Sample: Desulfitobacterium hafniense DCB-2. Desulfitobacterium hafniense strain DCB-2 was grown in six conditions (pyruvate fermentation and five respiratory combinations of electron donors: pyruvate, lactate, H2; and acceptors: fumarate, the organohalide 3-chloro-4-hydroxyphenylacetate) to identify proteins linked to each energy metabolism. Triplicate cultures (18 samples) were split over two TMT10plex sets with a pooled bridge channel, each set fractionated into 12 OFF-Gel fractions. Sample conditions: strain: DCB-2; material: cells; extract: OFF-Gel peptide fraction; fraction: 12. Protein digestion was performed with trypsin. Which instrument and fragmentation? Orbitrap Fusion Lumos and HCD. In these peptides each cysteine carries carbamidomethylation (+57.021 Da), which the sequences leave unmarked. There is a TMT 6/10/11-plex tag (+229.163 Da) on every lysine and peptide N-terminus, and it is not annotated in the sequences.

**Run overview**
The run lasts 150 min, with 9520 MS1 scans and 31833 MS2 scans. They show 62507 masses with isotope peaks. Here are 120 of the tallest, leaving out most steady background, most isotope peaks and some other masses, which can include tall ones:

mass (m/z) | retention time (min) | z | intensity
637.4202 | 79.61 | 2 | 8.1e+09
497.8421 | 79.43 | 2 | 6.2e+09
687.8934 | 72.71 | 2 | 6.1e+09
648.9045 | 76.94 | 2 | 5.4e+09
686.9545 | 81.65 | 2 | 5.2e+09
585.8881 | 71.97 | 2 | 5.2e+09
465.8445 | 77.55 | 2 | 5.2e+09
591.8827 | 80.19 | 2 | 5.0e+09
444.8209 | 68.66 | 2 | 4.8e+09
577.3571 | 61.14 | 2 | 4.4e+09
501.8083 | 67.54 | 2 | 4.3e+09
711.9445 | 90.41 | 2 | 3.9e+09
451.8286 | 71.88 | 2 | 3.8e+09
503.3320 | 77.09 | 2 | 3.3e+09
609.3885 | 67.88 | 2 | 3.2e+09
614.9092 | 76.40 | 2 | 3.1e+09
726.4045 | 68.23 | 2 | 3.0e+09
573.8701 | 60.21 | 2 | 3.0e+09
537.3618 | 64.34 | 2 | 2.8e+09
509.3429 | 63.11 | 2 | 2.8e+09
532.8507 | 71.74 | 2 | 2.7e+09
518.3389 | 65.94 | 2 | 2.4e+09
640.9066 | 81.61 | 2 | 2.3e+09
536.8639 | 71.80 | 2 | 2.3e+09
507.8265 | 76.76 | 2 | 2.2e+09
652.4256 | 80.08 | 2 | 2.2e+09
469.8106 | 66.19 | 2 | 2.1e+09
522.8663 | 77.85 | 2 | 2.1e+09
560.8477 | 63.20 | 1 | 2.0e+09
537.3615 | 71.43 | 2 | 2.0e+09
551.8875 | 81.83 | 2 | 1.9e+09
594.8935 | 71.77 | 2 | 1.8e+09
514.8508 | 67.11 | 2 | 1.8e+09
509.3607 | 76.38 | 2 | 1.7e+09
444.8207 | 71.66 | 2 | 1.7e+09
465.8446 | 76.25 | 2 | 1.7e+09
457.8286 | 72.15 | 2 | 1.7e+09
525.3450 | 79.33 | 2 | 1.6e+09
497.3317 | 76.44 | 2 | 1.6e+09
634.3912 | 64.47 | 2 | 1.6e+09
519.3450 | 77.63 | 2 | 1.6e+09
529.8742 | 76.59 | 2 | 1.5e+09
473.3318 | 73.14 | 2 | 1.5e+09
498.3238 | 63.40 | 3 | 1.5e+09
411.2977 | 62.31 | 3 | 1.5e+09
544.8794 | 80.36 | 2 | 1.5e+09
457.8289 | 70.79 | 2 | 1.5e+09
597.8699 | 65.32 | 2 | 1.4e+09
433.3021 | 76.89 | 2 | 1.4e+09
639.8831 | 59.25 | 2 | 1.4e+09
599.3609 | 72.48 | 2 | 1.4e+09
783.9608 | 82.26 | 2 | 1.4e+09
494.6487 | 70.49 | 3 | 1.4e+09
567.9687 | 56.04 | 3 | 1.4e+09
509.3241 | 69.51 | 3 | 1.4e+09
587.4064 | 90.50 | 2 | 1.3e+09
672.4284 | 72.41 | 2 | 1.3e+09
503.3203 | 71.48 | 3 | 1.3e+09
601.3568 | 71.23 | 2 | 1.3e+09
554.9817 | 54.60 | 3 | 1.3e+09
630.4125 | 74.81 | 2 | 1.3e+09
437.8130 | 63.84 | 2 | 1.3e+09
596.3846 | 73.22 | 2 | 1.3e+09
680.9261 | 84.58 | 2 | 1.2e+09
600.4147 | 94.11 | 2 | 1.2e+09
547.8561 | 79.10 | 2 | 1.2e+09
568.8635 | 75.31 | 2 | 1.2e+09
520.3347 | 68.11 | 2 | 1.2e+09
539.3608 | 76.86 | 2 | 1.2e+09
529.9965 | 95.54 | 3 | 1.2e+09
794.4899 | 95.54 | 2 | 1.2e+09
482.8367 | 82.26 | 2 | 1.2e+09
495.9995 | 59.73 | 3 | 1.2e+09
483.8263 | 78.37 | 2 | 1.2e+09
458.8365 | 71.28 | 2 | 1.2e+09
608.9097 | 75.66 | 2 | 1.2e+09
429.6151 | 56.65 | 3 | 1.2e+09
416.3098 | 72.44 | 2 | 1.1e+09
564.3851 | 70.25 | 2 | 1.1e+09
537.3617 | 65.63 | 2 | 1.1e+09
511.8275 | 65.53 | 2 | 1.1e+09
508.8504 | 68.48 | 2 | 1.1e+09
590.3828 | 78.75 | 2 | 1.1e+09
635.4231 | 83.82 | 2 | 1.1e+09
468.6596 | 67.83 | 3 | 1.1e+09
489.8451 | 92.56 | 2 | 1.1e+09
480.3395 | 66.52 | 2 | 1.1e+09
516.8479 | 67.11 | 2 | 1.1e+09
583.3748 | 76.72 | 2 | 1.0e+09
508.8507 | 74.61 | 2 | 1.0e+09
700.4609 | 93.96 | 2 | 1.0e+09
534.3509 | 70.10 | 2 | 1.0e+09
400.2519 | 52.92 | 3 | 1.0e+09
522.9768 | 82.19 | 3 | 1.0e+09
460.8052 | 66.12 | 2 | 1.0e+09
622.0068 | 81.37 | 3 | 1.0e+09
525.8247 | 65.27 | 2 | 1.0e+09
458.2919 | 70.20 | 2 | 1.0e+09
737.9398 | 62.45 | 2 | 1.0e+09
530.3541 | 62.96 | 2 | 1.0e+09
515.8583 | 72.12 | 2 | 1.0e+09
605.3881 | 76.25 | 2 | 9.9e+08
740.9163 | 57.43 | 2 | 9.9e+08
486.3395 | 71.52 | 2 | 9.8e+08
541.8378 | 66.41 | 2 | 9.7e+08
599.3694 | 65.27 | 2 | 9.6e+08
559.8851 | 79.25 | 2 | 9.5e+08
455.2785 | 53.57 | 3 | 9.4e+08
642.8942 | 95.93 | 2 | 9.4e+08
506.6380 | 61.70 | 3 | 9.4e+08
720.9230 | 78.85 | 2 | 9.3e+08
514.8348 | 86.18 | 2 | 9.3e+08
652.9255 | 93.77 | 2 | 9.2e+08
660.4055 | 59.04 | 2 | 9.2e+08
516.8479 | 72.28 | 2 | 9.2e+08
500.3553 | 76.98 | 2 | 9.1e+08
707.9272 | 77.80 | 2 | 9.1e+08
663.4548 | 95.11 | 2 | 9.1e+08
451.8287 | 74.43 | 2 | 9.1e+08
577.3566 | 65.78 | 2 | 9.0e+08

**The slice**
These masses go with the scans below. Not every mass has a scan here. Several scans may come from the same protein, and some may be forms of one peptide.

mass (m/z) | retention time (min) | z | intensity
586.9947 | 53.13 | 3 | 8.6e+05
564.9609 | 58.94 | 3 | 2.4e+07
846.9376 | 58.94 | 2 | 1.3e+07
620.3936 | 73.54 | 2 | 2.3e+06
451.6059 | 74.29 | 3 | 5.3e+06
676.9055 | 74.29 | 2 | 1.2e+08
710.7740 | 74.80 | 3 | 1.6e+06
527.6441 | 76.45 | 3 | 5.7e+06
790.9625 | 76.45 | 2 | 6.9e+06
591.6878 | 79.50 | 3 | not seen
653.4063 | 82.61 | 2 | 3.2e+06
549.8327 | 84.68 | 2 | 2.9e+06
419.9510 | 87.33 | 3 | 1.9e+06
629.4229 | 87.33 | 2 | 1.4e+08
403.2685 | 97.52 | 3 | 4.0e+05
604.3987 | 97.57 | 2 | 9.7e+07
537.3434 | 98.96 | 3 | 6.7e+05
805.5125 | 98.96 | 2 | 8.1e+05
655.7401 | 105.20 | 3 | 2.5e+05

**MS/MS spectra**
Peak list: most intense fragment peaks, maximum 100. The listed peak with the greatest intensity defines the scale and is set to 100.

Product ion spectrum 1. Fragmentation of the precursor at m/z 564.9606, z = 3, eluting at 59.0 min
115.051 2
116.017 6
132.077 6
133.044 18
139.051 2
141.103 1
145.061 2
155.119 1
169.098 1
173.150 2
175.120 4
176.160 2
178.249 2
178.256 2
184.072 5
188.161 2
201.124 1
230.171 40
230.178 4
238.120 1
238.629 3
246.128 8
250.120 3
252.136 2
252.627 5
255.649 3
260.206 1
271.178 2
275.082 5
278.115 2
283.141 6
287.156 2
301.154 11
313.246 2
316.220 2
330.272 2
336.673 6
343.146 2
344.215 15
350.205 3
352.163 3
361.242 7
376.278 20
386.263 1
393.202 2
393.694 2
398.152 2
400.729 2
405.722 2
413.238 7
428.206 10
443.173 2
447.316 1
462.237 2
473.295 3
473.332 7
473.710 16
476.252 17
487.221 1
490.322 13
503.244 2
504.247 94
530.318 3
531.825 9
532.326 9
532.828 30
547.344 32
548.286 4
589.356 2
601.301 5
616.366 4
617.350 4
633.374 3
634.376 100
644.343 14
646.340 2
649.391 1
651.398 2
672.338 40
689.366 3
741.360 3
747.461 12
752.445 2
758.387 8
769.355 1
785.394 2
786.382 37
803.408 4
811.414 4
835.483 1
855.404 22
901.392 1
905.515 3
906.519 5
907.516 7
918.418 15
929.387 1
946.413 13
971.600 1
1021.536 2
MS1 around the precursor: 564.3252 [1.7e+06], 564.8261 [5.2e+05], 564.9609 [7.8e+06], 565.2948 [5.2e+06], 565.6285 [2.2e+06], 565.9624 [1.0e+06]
Top hit: NCPANCISGNK
Posterior probability: 99%
From: NADH dehydrogenase (Quinone) (Dhaf_1397, B8FNS8)
Peak labels: y4 (634.38), b2 (504.25), whole tag (230.17), b4 (672.34), b5 (786.38), y3 (547.34), y1 (376.28), imm. C(cam) (133.04), a2 (476.25), a6 (918.42), b1 (344.22), a4 (644.34), b6 (946.41), y2 (490.32), y5 (747.46), a5 (758.39), internal PAN (283.14), internal NC (275.08), b3 (601.30), y4-NH3 (617.35), y4-H2O (616.37), y3-NH3 (530.32), y2-NH3 (473.30), a1 (316.22), internal SG (145.06), internal CPAN (443.17), y7 (1021.54), b5-NH3 (769.36), internal PA-CO (141.10), internal PA (169.10), b2-NH3 (487.22), internal IS (201.12), b6-NH3 (929.39)

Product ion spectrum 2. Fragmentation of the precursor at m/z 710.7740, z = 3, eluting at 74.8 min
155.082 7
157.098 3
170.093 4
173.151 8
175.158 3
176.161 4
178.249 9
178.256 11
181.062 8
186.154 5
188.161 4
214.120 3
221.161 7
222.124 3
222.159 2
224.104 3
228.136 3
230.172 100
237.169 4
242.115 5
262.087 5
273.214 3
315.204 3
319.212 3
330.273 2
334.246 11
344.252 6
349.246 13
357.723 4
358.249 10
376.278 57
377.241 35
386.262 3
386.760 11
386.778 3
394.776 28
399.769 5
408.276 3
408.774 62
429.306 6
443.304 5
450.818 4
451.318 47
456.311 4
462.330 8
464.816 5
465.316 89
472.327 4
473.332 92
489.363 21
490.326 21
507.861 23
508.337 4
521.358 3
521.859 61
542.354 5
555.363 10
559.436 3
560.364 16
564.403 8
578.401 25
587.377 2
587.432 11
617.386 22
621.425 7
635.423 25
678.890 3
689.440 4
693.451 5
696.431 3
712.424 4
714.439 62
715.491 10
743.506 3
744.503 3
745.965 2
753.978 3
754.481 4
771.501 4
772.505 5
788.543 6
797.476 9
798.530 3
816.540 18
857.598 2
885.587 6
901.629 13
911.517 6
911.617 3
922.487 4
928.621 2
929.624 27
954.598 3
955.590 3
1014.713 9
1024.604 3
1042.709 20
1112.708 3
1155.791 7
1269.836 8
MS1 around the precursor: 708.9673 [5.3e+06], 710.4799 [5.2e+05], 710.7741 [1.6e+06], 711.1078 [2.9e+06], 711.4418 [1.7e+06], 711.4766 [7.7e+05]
Top hit: KQTLIINM[Oxidation]PGSPK
Posterior probability: 99%
From: Molybdenum cofactor synthesis domain protein (Dhaf_1403, B8FNT4)
Peak labels: whole tag (230.17), y2 (473.33), b4++ (465.32), b3++ (408.77), y5 (714.44), b5++ (521.86), y1 (376.28), b4 (929.62), b7++ (635.42), b6++ (578.40), y4 (617.39), b5 (1042.71), b3 (816.54), y3 (560.36), a4 (901.63), b2-H2O++ (349.25), b1 (587.43), b2 (715.49), b2++ (358.25), y6-CH4SO (797.48), a5 (1014.71), b7 (1269.84), b6 (1155.79), internal PG (155.08), y7-CH4SO (911.52), a3 (788.54), internal PGS (242.12), internal NM[Oxidation] (262.09), b3-H2O++ (399.77), y3-H2O (542.35), y5++ (357.72), y2++ (237.17), parent-CH4SO+++ (689.44), internal PGS-H2O (224.10), y8-CH4SO (1024.60), y5-H2O (696.43), b4-H2O (911.62), internal IN (228.14), b3-H2O (798.53), a1 (559.44)

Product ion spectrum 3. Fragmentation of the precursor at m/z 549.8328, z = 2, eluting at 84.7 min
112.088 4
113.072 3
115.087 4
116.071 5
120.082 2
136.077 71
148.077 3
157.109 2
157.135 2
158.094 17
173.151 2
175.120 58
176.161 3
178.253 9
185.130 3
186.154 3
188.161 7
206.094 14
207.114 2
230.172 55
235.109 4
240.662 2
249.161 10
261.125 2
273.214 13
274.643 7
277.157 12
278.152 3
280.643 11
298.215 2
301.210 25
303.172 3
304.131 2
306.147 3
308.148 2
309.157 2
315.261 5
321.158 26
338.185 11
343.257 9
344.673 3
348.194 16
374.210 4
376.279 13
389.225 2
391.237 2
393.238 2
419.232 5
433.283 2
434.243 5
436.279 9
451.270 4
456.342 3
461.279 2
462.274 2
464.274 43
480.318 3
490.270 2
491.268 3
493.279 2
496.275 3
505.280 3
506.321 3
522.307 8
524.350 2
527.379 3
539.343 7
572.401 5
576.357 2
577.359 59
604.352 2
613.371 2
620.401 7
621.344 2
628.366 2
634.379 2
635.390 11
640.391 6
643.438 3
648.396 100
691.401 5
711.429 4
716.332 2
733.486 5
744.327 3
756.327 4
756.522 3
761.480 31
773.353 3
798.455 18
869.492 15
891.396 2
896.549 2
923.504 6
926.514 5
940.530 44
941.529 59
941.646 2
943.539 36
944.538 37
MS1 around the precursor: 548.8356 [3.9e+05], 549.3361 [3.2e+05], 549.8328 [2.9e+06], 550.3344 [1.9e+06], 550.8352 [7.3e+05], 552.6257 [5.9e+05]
Top hit: AYLALYR
Posterior probability: 99%
From: DNA-directed DNA polymerase (Dhaf_0050, B8FY14)
Peak labels: b4 (648.40), imm. Y (136.08), b3 (577.36), y1 (175.12), whole tag (230.17), b2 (464.27), b5 (761.48), y2-NH3 (321.16), b1 (301.21), y6 (798.46), y1-NH3 (158.09), internal YLA (348.19), a1 (273.21), internal YL (277.16), y2 (338.19), y5 (635.39), internal YL-CO (249.16), a2 (436.28), y4 (522.31), a4 (620.40), y3-NH3 (434.24), a5 (733.49), y3 (451.27), imm. R-NH3 (112.09), y4-NH3 (505.28), internal LA (185.13), internal LA-CO (157.14), internal LAL (298.22), y1-H2O (157.11), internal YLAL (461.28)

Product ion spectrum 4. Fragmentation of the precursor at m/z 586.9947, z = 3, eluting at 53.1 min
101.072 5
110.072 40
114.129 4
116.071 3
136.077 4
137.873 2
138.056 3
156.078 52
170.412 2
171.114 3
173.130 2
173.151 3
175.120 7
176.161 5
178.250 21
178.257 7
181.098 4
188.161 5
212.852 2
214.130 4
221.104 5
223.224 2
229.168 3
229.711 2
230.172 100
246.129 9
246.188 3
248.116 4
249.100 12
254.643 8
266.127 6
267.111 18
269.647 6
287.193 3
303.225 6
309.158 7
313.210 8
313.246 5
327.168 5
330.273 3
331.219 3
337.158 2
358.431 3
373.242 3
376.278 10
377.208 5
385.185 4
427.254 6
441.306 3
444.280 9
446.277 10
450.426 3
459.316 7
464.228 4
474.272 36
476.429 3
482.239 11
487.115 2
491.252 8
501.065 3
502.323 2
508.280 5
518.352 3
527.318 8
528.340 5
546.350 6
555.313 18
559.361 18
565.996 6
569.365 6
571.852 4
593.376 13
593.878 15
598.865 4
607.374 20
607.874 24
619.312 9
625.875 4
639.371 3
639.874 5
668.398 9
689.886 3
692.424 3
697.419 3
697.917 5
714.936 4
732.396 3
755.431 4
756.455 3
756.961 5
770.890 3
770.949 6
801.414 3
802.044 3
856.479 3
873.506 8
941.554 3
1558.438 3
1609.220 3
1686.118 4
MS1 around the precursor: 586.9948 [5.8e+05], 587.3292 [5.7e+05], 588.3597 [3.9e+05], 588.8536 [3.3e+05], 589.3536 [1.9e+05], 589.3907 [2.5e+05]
Top hit: M[Oxidation]NQLSTKPTQH
Posterior probability: 99%
From: Major facilitator superfamily MFS_1 (Dhaf_1579, B8FPA4)
Peak labels: whole tag (230.17), y1 (156.08), imm. H (110.07), b3-CH4SO (555.31), y2-NH3 (267.11), y4 (482.24), b4-CH4SO (668.40), b3 (619.31), b2 (491.25), internal PTQ-H2O (309.16), b2-CH4SO (427.25), internal STK (546.35), y2-H2O (266.13), imm. Q (101.07), b1 (377.21), internal STK-H2O (528.34), internal PTQ (327.17), b5-CH4SO (755.43), y4-H2O (464.23), y3 (385.19), b4 (732.40), b6-CH4SO (856.48), b7++ (639.37), b5-H2O (801.41)

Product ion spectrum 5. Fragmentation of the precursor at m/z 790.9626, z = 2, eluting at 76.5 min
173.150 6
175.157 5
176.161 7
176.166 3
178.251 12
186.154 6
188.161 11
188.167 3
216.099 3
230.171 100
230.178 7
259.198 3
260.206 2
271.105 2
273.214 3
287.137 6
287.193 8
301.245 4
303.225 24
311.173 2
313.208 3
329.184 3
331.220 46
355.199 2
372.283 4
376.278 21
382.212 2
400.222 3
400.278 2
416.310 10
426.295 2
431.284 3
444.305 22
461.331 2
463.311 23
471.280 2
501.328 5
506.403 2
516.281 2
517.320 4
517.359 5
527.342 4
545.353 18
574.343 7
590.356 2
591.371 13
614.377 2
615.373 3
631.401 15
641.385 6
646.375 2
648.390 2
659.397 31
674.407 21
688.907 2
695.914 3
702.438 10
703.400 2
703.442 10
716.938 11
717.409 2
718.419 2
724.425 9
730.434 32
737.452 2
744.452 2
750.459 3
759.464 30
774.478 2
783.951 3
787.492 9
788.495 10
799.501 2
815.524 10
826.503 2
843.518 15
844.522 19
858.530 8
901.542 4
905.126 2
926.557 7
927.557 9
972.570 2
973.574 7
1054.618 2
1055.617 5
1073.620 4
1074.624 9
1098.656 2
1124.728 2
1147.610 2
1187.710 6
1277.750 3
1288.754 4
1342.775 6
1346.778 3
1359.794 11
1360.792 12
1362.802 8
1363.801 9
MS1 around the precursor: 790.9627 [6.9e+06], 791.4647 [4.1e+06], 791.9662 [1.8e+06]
Top hit: TLTNALM[Oxidation]QSK
Posterior probability: 99%
From: DNA-directed DNA polymerase (Dhaf_0050, B8FY14)
Peak labels: whole tag (230.17), b1 (331.22), b5 (730.43), b4 (659.40), a1 (303.23), y2 (463.31), b2 (444.31), y4-CH4SO (674.41), y1 (376.28), b3 (545.35), a4 (631.40), b6 (843.52), y3 (591.37), a2 (416.31), a5 (702.44), a6 (815.52), y5-CH4SO (787.49), y6-CH4SO (858.53), y3-NH3 (574.34), b7-CH4SO (926.56), internal TNA (287.14), b4-H2O (641.39), a3 (517.36), y8-CH4SO (1073.62), b3-H2O (527.34), internal LTNA (400.22), internal LTN (329.18), b2-H2O (426.30), y7-CH4SO (972.57), b8-CH4SO (1054.62), internal LTN-H2O (311.17)

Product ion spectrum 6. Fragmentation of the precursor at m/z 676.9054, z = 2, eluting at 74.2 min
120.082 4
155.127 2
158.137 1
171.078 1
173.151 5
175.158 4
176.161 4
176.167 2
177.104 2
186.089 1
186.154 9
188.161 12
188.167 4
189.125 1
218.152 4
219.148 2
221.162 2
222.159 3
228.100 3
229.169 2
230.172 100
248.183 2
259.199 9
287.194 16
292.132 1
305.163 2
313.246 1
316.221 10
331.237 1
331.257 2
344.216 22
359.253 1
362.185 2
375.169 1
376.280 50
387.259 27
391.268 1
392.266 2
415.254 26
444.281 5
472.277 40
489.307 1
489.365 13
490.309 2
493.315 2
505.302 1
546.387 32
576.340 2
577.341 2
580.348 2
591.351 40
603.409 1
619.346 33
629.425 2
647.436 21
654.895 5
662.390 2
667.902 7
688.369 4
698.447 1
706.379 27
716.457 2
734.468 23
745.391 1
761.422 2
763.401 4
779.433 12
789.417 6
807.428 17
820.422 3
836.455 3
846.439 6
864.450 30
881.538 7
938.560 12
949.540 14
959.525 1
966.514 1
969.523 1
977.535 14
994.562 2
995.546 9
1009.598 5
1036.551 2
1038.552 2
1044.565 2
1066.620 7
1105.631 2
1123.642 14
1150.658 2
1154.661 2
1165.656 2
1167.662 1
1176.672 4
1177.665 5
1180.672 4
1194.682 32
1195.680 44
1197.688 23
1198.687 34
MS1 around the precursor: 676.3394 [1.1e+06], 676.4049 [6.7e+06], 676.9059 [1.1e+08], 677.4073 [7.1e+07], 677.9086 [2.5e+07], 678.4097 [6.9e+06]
Top hit: GGAGFSTGLK
Posterior probability: 99%
From: NADH dehydrogenase (Quinone) (Dhaf_1397, B8FNS8)
Peak labels: whole tag (230.17), y1 (376.28), b4 (472.28), a5 (591.35), b5 (619.35), y3 (546.39), b8 (864.45), b6 (706.38), a3 (387.26), b3 (415.25), y5 (734.47), b2 (344.22), y4 (647.44), b7 (807.43), b1 (287.19), a9 (949.54), b9 (977.54), y2 (489.37), y7 (938.56), a7 (779.43), a2 (316.22), a1 (259.20), y6 (881.54), y9 (1066.62), parent-H2O++ (667.90), b8-H2O (846.44), b7-H2O (789.42), a4 (444.28), y8 (1009.60), imm. F (120.08), b6-H2O (688.37), a8 (836.46), y5-H2O (716.46), y4-H2O (629.43), y1-NH3 (359.25), internal GFS (292.13), internal GAG (186.09), b9-H2O (959.53), y8++ (505.30)

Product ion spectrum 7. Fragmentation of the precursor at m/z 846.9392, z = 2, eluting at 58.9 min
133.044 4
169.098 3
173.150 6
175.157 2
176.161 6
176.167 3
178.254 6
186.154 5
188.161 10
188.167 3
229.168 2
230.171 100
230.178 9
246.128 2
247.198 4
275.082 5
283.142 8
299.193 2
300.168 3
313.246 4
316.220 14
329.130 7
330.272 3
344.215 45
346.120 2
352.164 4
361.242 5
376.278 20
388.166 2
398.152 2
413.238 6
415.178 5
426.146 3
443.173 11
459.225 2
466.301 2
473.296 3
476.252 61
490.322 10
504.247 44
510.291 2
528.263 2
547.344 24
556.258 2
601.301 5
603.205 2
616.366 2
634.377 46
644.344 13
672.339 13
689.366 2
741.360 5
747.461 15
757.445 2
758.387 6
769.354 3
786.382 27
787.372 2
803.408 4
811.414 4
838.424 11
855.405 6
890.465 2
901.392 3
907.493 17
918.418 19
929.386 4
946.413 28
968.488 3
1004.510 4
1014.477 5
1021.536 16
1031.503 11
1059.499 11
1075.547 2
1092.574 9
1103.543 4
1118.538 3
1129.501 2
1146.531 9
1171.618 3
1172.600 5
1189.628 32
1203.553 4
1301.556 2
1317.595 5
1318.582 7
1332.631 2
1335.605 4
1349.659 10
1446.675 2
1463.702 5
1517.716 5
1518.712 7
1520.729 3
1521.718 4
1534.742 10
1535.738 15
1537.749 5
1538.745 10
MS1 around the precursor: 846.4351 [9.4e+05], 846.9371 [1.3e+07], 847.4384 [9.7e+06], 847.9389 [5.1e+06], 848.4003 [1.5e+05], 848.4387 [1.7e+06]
Same neutral mass as scan 1, in a different charge state and at about the same time. Recurring here: that scan's b5, b6, y1, y2, y3, y4, y5 and y7.
Top hit: NCPANCISGNK
Posterior probability: 99%
From: NADH dehydrogenase (Quinone) (Dhaf_1397, B8FNS8)
Peak labels: whole tag (230.17), a2 (476.25), y4 (634.38), b1 (344.22), b2 (504.25), y9 (1189.63), b6 (946.41), b5 (786.38), y3 (547.34), y1 (376.28), a6 (918.42), y6 (907.49), y7 (1021.54), y5 (747.46), a1 (316.22), b4 (672.34), a4 (644.34), parent-NH3++ (838.42), internal CPAN (443.17), a7 (1031.50), b7 (1059.50), y2 (490.32), y10 (1349.66), b8 (1146.53), y8 (1092.57), internal PAN (283.14), internal CPA (329.13), a5 (758.39), internal NC (275.08), b3 (601.30), y9-NH3 (1172.60), b10 (1317.60), y7-NH3 (1004.51), b9 (1203.55), b6-NH3 (929.39), imm. C(cam) (133.04), y2-NH3 (473.30), b5-NH3 (769.35), internal PA (169.10), y9-H2O (1171.62), a8 (1118.54), internal ANC (346.12), y10-NH3 (1332.63), internal NCI (388.17), b8-NH3 (1129.50), y6-NH3 (890.47), internal PANCI (556.26), y8-NH3 (1075.55), y4-H2O (616.37)

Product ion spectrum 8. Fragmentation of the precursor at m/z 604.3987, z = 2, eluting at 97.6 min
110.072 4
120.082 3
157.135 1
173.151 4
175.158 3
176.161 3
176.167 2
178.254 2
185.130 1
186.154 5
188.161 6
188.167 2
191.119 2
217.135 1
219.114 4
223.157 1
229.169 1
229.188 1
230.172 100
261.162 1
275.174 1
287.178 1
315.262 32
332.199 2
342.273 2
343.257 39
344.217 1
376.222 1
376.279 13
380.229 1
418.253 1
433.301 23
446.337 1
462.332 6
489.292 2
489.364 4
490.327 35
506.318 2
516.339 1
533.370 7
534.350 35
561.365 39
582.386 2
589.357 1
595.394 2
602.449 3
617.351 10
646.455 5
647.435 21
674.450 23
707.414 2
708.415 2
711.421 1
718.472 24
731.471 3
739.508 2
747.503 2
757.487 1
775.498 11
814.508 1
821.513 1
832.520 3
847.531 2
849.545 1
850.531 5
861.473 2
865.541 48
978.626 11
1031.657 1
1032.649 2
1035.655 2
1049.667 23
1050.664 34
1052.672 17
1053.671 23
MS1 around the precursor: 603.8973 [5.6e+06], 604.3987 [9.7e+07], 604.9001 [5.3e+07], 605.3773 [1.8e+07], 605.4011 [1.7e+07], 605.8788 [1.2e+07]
Top hit: IFALTGK
Posterior probability: 99%
From: NADH dehydrogenase (Quinone) (Dhaf_1397, B8FNS8)
Peak labels: whole tag (230.17), y6 (865.54), b3 (561.37), b1 (343.26), b2 (490.33), y3 (534.35), a1 (315.26), y5 (718.47), y2 (433.30), b4 (674.45), y4 (647.44), y1 (376.28), b5 (775.50), a3 (533.37), a2 (462.33), a4 (646.46), internal FA (219.11), b6 (832.52), imm. F (120.08), internal FAL (332.20), internal FA-CO (191.12), a5 (747.50), y6-H2O (847.53), parent-H2O++ (595.39), internal AL-CO (157.14), b5-H2O (757.49), b6-H2O (814.51), y3-H2O (516.34), internal AL (185.13)
Apparently also in the isolation window: STAQPFPLHLLK [z=3] - b2 (418.25), b3 (489.29), y2 (489.36), y3 (602.45), b4 (617.35), y4 (739.51), b6 (861.47)

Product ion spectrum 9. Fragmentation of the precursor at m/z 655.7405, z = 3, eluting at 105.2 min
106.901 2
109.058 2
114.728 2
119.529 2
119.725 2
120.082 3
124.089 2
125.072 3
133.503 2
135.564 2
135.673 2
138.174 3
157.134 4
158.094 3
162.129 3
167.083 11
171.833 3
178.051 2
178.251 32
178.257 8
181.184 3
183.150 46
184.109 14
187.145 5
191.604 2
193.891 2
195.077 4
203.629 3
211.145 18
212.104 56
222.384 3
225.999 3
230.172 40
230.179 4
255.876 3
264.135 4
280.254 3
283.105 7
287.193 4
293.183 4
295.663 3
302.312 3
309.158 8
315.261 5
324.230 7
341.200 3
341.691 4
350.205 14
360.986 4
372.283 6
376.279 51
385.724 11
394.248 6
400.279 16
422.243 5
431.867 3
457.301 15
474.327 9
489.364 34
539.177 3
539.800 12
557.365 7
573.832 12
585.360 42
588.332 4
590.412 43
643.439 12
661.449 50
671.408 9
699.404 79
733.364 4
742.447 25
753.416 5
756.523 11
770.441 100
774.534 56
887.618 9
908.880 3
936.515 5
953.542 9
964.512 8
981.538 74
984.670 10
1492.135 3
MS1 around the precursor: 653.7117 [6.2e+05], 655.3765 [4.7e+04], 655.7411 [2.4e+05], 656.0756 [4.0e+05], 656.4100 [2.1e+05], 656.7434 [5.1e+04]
Top hit: GLGQNAPNPILATLK
Posterior probability: 99%
From: NADH dehydrogenase (Quinone) (Dhaf_1397, B8FNS8)
Peak labels: b6 (770.44), b5 (699.40), b8 (981.54), internal PN (212.10), y5 (774.53), y1 (376.28), y4 (661.45), internal PI-CO (183.15), y3 (590.41), b4 (585.36), whole tag (230.17), y2 (489.36), a6 (742.45), internal PI (211.15), b2 (400.28), b3 (457.30), internal PN-CO (184.11), y4-H2O (643.44), y5-H2O (756.52), y7 (984.67), a5 (671.41), y6 (887.62), a8 (953.54), b8-NH3 (964.51), internal PNP (309.16), internal PIL (324.23), a4 (557.37), a2 (372.28), internal PNPI (422.24), b6-NH3 (753.42), b1 (287.19)

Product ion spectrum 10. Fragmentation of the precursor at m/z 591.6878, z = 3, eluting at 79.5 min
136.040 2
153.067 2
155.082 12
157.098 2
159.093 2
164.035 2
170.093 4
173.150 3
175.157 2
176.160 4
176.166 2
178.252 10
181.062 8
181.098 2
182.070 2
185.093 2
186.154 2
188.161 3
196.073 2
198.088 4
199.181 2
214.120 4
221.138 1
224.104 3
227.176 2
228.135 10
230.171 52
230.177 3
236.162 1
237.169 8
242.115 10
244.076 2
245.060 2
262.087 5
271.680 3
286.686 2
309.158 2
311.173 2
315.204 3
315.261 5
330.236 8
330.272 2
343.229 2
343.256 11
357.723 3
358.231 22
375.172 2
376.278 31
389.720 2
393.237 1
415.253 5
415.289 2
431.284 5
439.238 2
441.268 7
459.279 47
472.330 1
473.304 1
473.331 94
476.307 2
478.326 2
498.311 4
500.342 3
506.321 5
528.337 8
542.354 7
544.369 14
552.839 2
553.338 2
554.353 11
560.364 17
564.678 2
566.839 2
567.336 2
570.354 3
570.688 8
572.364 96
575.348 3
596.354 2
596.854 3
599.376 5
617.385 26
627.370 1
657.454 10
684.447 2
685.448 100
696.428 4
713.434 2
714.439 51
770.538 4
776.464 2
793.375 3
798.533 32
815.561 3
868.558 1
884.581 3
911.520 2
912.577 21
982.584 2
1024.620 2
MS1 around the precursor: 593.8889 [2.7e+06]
Compared with scan 2, the neutral mass is about 357.26 Da lighter. The peaks in common include that scan's y1, y2, y2++, y3, y4, y5 and y5++. Moved by the same mass: that scan's b2 to 358.23 (b1 here), b3 to 459.28 (b2 here), b4 to 572.36 (b3 here), b5 to 685.45 (b4 here), b6 to 798.53 (b5 here).
Top hit: QTLIINM[Oxidation]PGSPK
Posterior probability: 99%
From: Molybdenum cofactor synthesis domain protein (Dhaf_1403, B8FNT4)
Peak labels: b4 (685.45), b3 (572.36), y2 (473.33), whole tag (230.17), y5 (714.44), b2 (459.28), b5 (798.53), y1 (376.28), y4 (617.39), b1 (358.23), b6 (912.58), y3 (560.36), a3 (544.37), internal PG (155.08), b3-H2O (554.35), internal IN (228.14), a4 (657.45), internal PGS (242.12), y2++ (237.17), a1 (330.24), b2-H2O (441.27), y3-H2O (542.35), internal NM[Oxidation] (262.09), a2 (431.28), y4-H2O (599.38), a5 (770.54), y5-H2O (696.43), a6 (884.58), internal PGS-H2O (224.10), y3-H2O++ (271.68), parent-CH4SO+++ (570.35), y5++ (357.72), internal LI-CO (199.18), internal LI (227.18), internal SP-CO (157.10), y7-CH4SO (911.52), internal INM[Oxidation] (375.17), internal SP (185.09)

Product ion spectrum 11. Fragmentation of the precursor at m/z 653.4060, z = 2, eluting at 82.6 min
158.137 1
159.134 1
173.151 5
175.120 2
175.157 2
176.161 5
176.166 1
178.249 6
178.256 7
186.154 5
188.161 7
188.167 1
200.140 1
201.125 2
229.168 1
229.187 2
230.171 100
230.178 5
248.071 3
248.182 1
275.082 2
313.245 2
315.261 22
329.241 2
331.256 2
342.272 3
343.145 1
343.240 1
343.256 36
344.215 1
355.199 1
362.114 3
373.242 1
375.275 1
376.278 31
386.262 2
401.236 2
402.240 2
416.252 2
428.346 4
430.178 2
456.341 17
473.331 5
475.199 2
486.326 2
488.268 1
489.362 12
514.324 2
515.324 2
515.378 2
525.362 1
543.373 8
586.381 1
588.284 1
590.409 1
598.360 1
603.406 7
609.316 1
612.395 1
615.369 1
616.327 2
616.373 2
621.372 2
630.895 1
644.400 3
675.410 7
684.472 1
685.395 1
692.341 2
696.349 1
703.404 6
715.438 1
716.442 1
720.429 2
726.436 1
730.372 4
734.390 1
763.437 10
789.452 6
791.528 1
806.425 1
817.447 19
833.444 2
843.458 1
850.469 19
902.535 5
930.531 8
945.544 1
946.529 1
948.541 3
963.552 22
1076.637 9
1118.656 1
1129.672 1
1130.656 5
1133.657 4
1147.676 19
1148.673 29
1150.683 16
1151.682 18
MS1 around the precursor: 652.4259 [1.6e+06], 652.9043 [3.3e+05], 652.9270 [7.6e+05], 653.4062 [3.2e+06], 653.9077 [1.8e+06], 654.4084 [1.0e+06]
Top hit: LLSCNIK
Posterior probability: 99%
From: Transcriptional regulator, GntR family (Dhaf_0194, B8FZH9)
Peak labels: whole tag (230.17), b1 (343.26), y1 (376.28), y6 (963.55), a1 (315.26), b5 (817.45), y5 (850.47), b2 (456.34), y2 (489.36), y4 (763.44), b3 (543.37), b6 (930.53), y3 (603.41), a4 (675.41), a5 (789.45), b4 (703.40), a6 (902.54), a2 (428.35), internal SCN (362.11), parent-H2O++ (644.40), a3 (515.38), internal LSCN (475.20), y5-NH3 (833.44), y3-NH3 (586.38), y6-NH3 (946.53), b4-H2O (685.40), y6-H2O (945.54), b3-H2O (525.36)

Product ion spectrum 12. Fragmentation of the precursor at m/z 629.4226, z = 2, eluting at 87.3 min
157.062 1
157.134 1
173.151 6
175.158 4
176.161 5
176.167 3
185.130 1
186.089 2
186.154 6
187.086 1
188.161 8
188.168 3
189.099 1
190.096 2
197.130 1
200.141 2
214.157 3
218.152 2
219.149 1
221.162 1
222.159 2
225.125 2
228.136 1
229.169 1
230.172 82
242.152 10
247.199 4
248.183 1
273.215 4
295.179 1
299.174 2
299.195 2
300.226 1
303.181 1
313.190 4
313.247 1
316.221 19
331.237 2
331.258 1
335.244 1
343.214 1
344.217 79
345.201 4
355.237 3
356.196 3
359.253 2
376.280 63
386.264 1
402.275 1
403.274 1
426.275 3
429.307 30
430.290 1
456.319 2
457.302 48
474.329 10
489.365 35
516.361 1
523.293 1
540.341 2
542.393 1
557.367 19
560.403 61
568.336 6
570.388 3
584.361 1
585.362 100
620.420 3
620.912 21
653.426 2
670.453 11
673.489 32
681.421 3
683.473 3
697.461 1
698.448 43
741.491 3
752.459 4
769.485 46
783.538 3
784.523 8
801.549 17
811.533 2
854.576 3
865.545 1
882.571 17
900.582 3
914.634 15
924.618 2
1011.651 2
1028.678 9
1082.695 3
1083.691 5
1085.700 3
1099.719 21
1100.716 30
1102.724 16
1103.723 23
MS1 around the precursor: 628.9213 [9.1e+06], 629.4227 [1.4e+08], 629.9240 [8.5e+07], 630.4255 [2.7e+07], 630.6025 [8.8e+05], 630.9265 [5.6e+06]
Top hit: NLQIAIK
Posterior probability: 99%
From: NADH dehydrogenase (Quinone) (Dhaf_1397, B8FNS8)
Peak labels: b3 (585.36), whole tag (230.17), b1 (344.22), y1 (376.28), y3 (560.40), b2 (457.30), b5 (769.49), b4 (698.45), y2 (489.37), y4 (673.49), a2 (429.31), parent-NH3++ (620.91), a1 (316.22), a3 (557.37), b6 (882.57), y5 (801.55), y6 (914.63), a4 (670.45), internal LQ (242.15), y5-NH3 (784.52), b3-NH3 (568.34), b5-NH3 (752.46), internal QIA (313.19), a6 (854.58), b4-NH3 (681.42), a5 (741.49), internal LQIA (426.28), internal LQI (355.24), parent-H2O++ (620.42), internal LQ-CO (214.16), y1-NH3 (359.25), b6-NH3 (865.55), internal IA-CO (157.13), internal IA (185.13), y3-H2O (542.39)

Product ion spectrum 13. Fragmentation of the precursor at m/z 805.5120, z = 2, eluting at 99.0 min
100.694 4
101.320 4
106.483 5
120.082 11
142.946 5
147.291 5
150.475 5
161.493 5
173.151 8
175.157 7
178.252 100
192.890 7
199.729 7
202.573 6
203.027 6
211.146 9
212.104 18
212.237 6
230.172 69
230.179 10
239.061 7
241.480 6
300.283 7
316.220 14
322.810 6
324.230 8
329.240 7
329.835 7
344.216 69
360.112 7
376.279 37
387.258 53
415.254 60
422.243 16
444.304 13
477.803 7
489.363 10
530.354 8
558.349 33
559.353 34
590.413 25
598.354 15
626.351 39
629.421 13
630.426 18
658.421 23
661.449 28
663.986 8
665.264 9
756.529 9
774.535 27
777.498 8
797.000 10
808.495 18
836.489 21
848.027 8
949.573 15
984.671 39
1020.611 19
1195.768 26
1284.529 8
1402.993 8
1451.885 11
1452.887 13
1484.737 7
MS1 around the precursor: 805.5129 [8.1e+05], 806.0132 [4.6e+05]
Against scan 9, this peptide measures about 355.19 Da lighter. Shared peaks include scan 9's y1, y2, y3, y4, y5 and y7. Shifted by that mass: that scan's b5 to 344.22 (b1 here), b6 to 415.25 (b2 here), b8 to 626.35 (b4 here).
Top hit: NAPNPILATLK
Posterior probability: 99%
From: NADH dehydrogenase (Quinone) (Dhaf_1397, B8FNS8)
Peak labels: whole tag (230.17), b1 (344.22), b2 (415.25), a2 (387.26), b4 (626.35), y7 (984.67), y1 (376.28), y4 (661.45), y5 (774.54), y9 (1195.77), y3 (590.41), b6 (836.49), b8 (1020.61), internal PN (212.10), a6 (808.50), internal PNPI (422.24), a4 (598.35), b7 (949.57), a1 (316.22), parent-NH3++ (797.00), y2 (489.36), internal PI (211.15), y5-H2O (756.53), internal PIL (324.23)

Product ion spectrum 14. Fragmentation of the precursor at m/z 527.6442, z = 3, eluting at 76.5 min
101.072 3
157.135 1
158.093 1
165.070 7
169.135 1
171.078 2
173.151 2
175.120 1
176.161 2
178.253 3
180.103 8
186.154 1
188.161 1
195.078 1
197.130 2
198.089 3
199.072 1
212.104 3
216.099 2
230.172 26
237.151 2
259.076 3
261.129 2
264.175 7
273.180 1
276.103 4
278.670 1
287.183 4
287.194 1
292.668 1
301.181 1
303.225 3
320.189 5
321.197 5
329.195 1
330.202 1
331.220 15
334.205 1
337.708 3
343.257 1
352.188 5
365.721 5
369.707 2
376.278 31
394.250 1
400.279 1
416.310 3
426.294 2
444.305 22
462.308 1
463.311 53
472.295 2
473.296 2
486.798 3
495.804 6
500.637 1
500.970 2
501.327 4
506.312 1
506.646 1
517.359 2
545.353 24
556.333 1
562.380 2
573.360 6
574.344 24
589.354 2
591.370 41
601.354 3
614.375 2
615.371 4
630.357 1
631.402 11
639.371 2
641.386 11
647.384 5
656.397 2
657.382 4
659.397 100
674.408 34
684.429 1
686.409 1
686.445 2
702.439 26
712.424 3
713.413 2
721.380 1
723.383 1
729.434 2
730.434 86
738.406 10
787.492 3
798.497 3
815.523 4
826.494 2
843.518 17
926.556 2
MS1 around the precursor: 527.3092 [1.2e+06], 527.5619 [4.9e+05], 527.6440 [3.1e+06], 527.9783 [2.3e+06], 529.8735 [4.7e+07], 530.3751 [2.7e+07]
The same neutral mass as scan 5, at another charge and at about the same time. The peaks in common include that scan's b2, b3, b4, b5, b6, y1, y2 and y3.
Top hit: TLTNALM[Oxidation]QSK
Posterior probability: 99%
From: DNA-directed DNA polymerase (Dhaf_0050, B8FY14)
Peak labels: b4 (659.40), b5 (730.43), y2 (463.31), y3 (591.37), y4-CH4SO (674.41), y1 (376.28), whole tag (230.17), a5 (702.44), b3 (545.35), y3-NH3 (574.34), b2 (444.31), b6 (843.52), b1 (331.22), a4 (631.40), b4-H2O (641.39), y4 (738.41), y3-H2O (573.36), a6 (815.52), internal M[Oxidation]Q (276.10), y3-H2O++ (287.18), a2 (416.31), internal TN-H2O (198.09), imm. Q (101.07), b5-H2O (712.42), y5-CH4SO (787.49), y4-CH4SO++ (337.71), a1 (303.23), b2-H2O (426.29), b6-NH3 (826.49), a3 (517.36), b5-NH3 (713.41), internal TN (216.10), internal LM[Oxidation] (261.13), y4++ (369.71), b7-CH4SO (926.56), parent-CH4SO+++ M+1 (506.65), y4-NH3 (721.38), parent-CH4SO+++ (506.31)

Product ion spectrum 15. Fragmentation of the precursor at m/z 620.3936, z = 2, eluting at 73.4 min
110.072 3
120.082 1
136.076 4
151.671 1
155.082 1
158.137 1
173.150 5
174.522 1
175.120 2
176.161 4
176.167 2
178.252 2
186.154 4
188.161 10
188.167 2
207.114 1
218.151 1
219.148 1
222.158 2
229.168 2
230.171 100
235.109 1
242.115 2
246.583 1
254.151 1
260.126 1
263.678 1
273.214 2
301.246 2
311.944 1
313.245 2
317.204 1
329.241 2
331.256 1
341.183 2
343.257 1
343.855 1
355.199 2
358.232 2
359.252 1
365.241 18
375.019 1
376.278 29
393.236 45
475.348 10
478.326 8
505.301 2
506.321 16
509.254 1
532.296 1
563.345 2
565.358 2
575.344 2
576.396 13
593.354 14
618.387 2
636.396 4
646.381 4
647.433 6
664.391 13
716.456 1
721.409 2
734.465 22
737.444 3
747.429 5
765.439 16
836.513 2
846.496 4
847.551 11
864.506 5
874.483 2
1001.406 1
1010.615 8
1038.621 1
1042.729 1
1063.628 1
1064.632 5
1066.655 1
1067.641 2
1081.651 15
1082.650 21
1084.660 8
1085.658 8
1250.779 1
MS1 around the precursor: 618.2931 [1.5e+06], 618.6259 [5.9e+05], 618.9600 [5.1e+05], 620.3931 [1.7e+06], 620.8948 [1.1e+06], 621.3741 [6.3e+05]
Top hit: YISATVK
Posterior probability: 99%
From: Major facilitator superfamily MFS_1 (Dhaf_1579, B8FPA4)
Peak labels: whole tag (230.17), b1 (393.24), y1 (376.28), y5 (734.47), a1 (365.24), b2 (506.32), b5 (765.44), b3 (593.35), y3 (576.40), b4 (664.39), y6 (847.55), y2 (475.35), a2 (478.33), y4 (647.43), b5-H2O (747.43), b6 (864.51), imm. Y (136.08), b4-H2O (646.38), b6-H2O (846.50), a4 (636.40), a5 (737.44), a6 (836.51), b3-H2O (575.34), a3 (565.36), internal SAT-H2O (242.12), y5-H2O (716.46), y1-NH3 (359.25), internal SAT (260.13)

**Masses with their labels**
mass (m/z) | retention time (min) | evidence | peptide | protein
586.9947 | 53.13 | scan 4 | M[Oxidation]NQLSTKPTQH | Major facilitator superfamily MFS_1 (B8FPA4)
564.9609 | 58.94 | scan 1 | NCPANCISGNK | NADH dehydrogenase (Quinone) (B8FNS8)
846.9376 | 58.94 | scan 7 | NCPANCISGNK | NADH dehydrogenase (Quinone) (B8FNS8)
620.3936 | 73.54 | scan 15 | YISATVK | Major facilitator superfamily MFS_1 (B8FPA4)
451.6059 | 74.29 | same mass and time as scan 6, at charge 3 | GGAGFSTGLK | NADH dehydrogenase (Quinone) (B8FNS8)
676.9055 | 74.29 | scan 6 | GGAGFSTGLK | NADH dehydrogenase (Quinone) (B8FNS8)
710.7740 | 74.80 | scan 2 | KQTLIINM[Oxidation]PGSPK | Molybdenum cofactor synthesis domain protein (B8FNT4)
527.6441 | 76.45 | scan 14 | TLTNALM[Oxidation]QSK | DNA-directed DNA polymerase (B8FY14)
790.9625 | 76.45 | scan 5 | TLTNALM[Oxidation]QSK | DNA-directed DNA polymerase (B8FY14)
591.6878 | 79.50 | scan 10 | QTLIINM[Oxidation]PGSPK | Molybdenum cofactor synthesis domain protein (B8FNT4)
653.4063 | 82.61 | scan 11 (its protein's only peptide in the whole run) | LLSCNIK | Transcriptional regulator, GntR family (B8FZH9) (rests on one peptide)
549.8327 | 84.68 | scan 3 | AYLALYR | DNA-directed DNA polymerase (B8FY14)
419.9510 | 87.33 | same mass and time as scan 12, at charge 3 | NLQIAIK | NADH dehydrogenase (Quinone) (B8FNS8)
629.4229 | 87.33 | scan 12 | NLQIAIK | NADH dehydrogenase (Quinone) (B8FNS8)
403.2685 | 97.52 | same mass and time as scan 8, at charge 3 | IFALTGK | NADH dehydrogenase (Quinone) (B8FNS8)
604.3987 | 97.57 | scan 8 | IFALTGK | NADH dehydrogenase (Quinone) (B8FNS8)
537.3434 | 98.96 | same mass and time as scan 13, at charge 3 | NAPNPILATLK | NADH dehydrogenase (Quinone) (B8FNS8)
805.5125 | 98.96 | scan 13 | NAPNPILATLK | NADH dehydrogenase (Quinone) (B8FNS8)
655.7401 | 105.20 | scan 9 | GLGQNAPNPILATLK | NADH dehydrogenase (Quinone) (B8FNS8)

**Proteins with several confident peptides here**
- Scans 1, 6, 7, 8, 9, 12 and 13: 6 peptides of NADH dehydrogenase (Quinone) (Dhaf_1397, B8FNS8). These scans cover residues 168-177, 246-252, 353-359, 502-516 and 558-568 of its 597 residues.
- Scans 2 and 10: 2 peptides of Molybdenum cofactor synthesis domain protein (Dhaf_1403, B8FNT4). These scans cover residues 121-133 of its 166 residues.
- Scans 3, 5 and 14: 2 peptides of DNA-directed DNA polymerase (Dhaf_0050, B8FY14). These scans cover residues 2-8 and 27-36 of its 554 residues.
- Scans 4 and 15: 2 peptides of Major facilitator superfamily MFS_1 (Dhaf_1579, B8FPA4). These scans cover residues 1-11 and 427-433 of its 439 residues.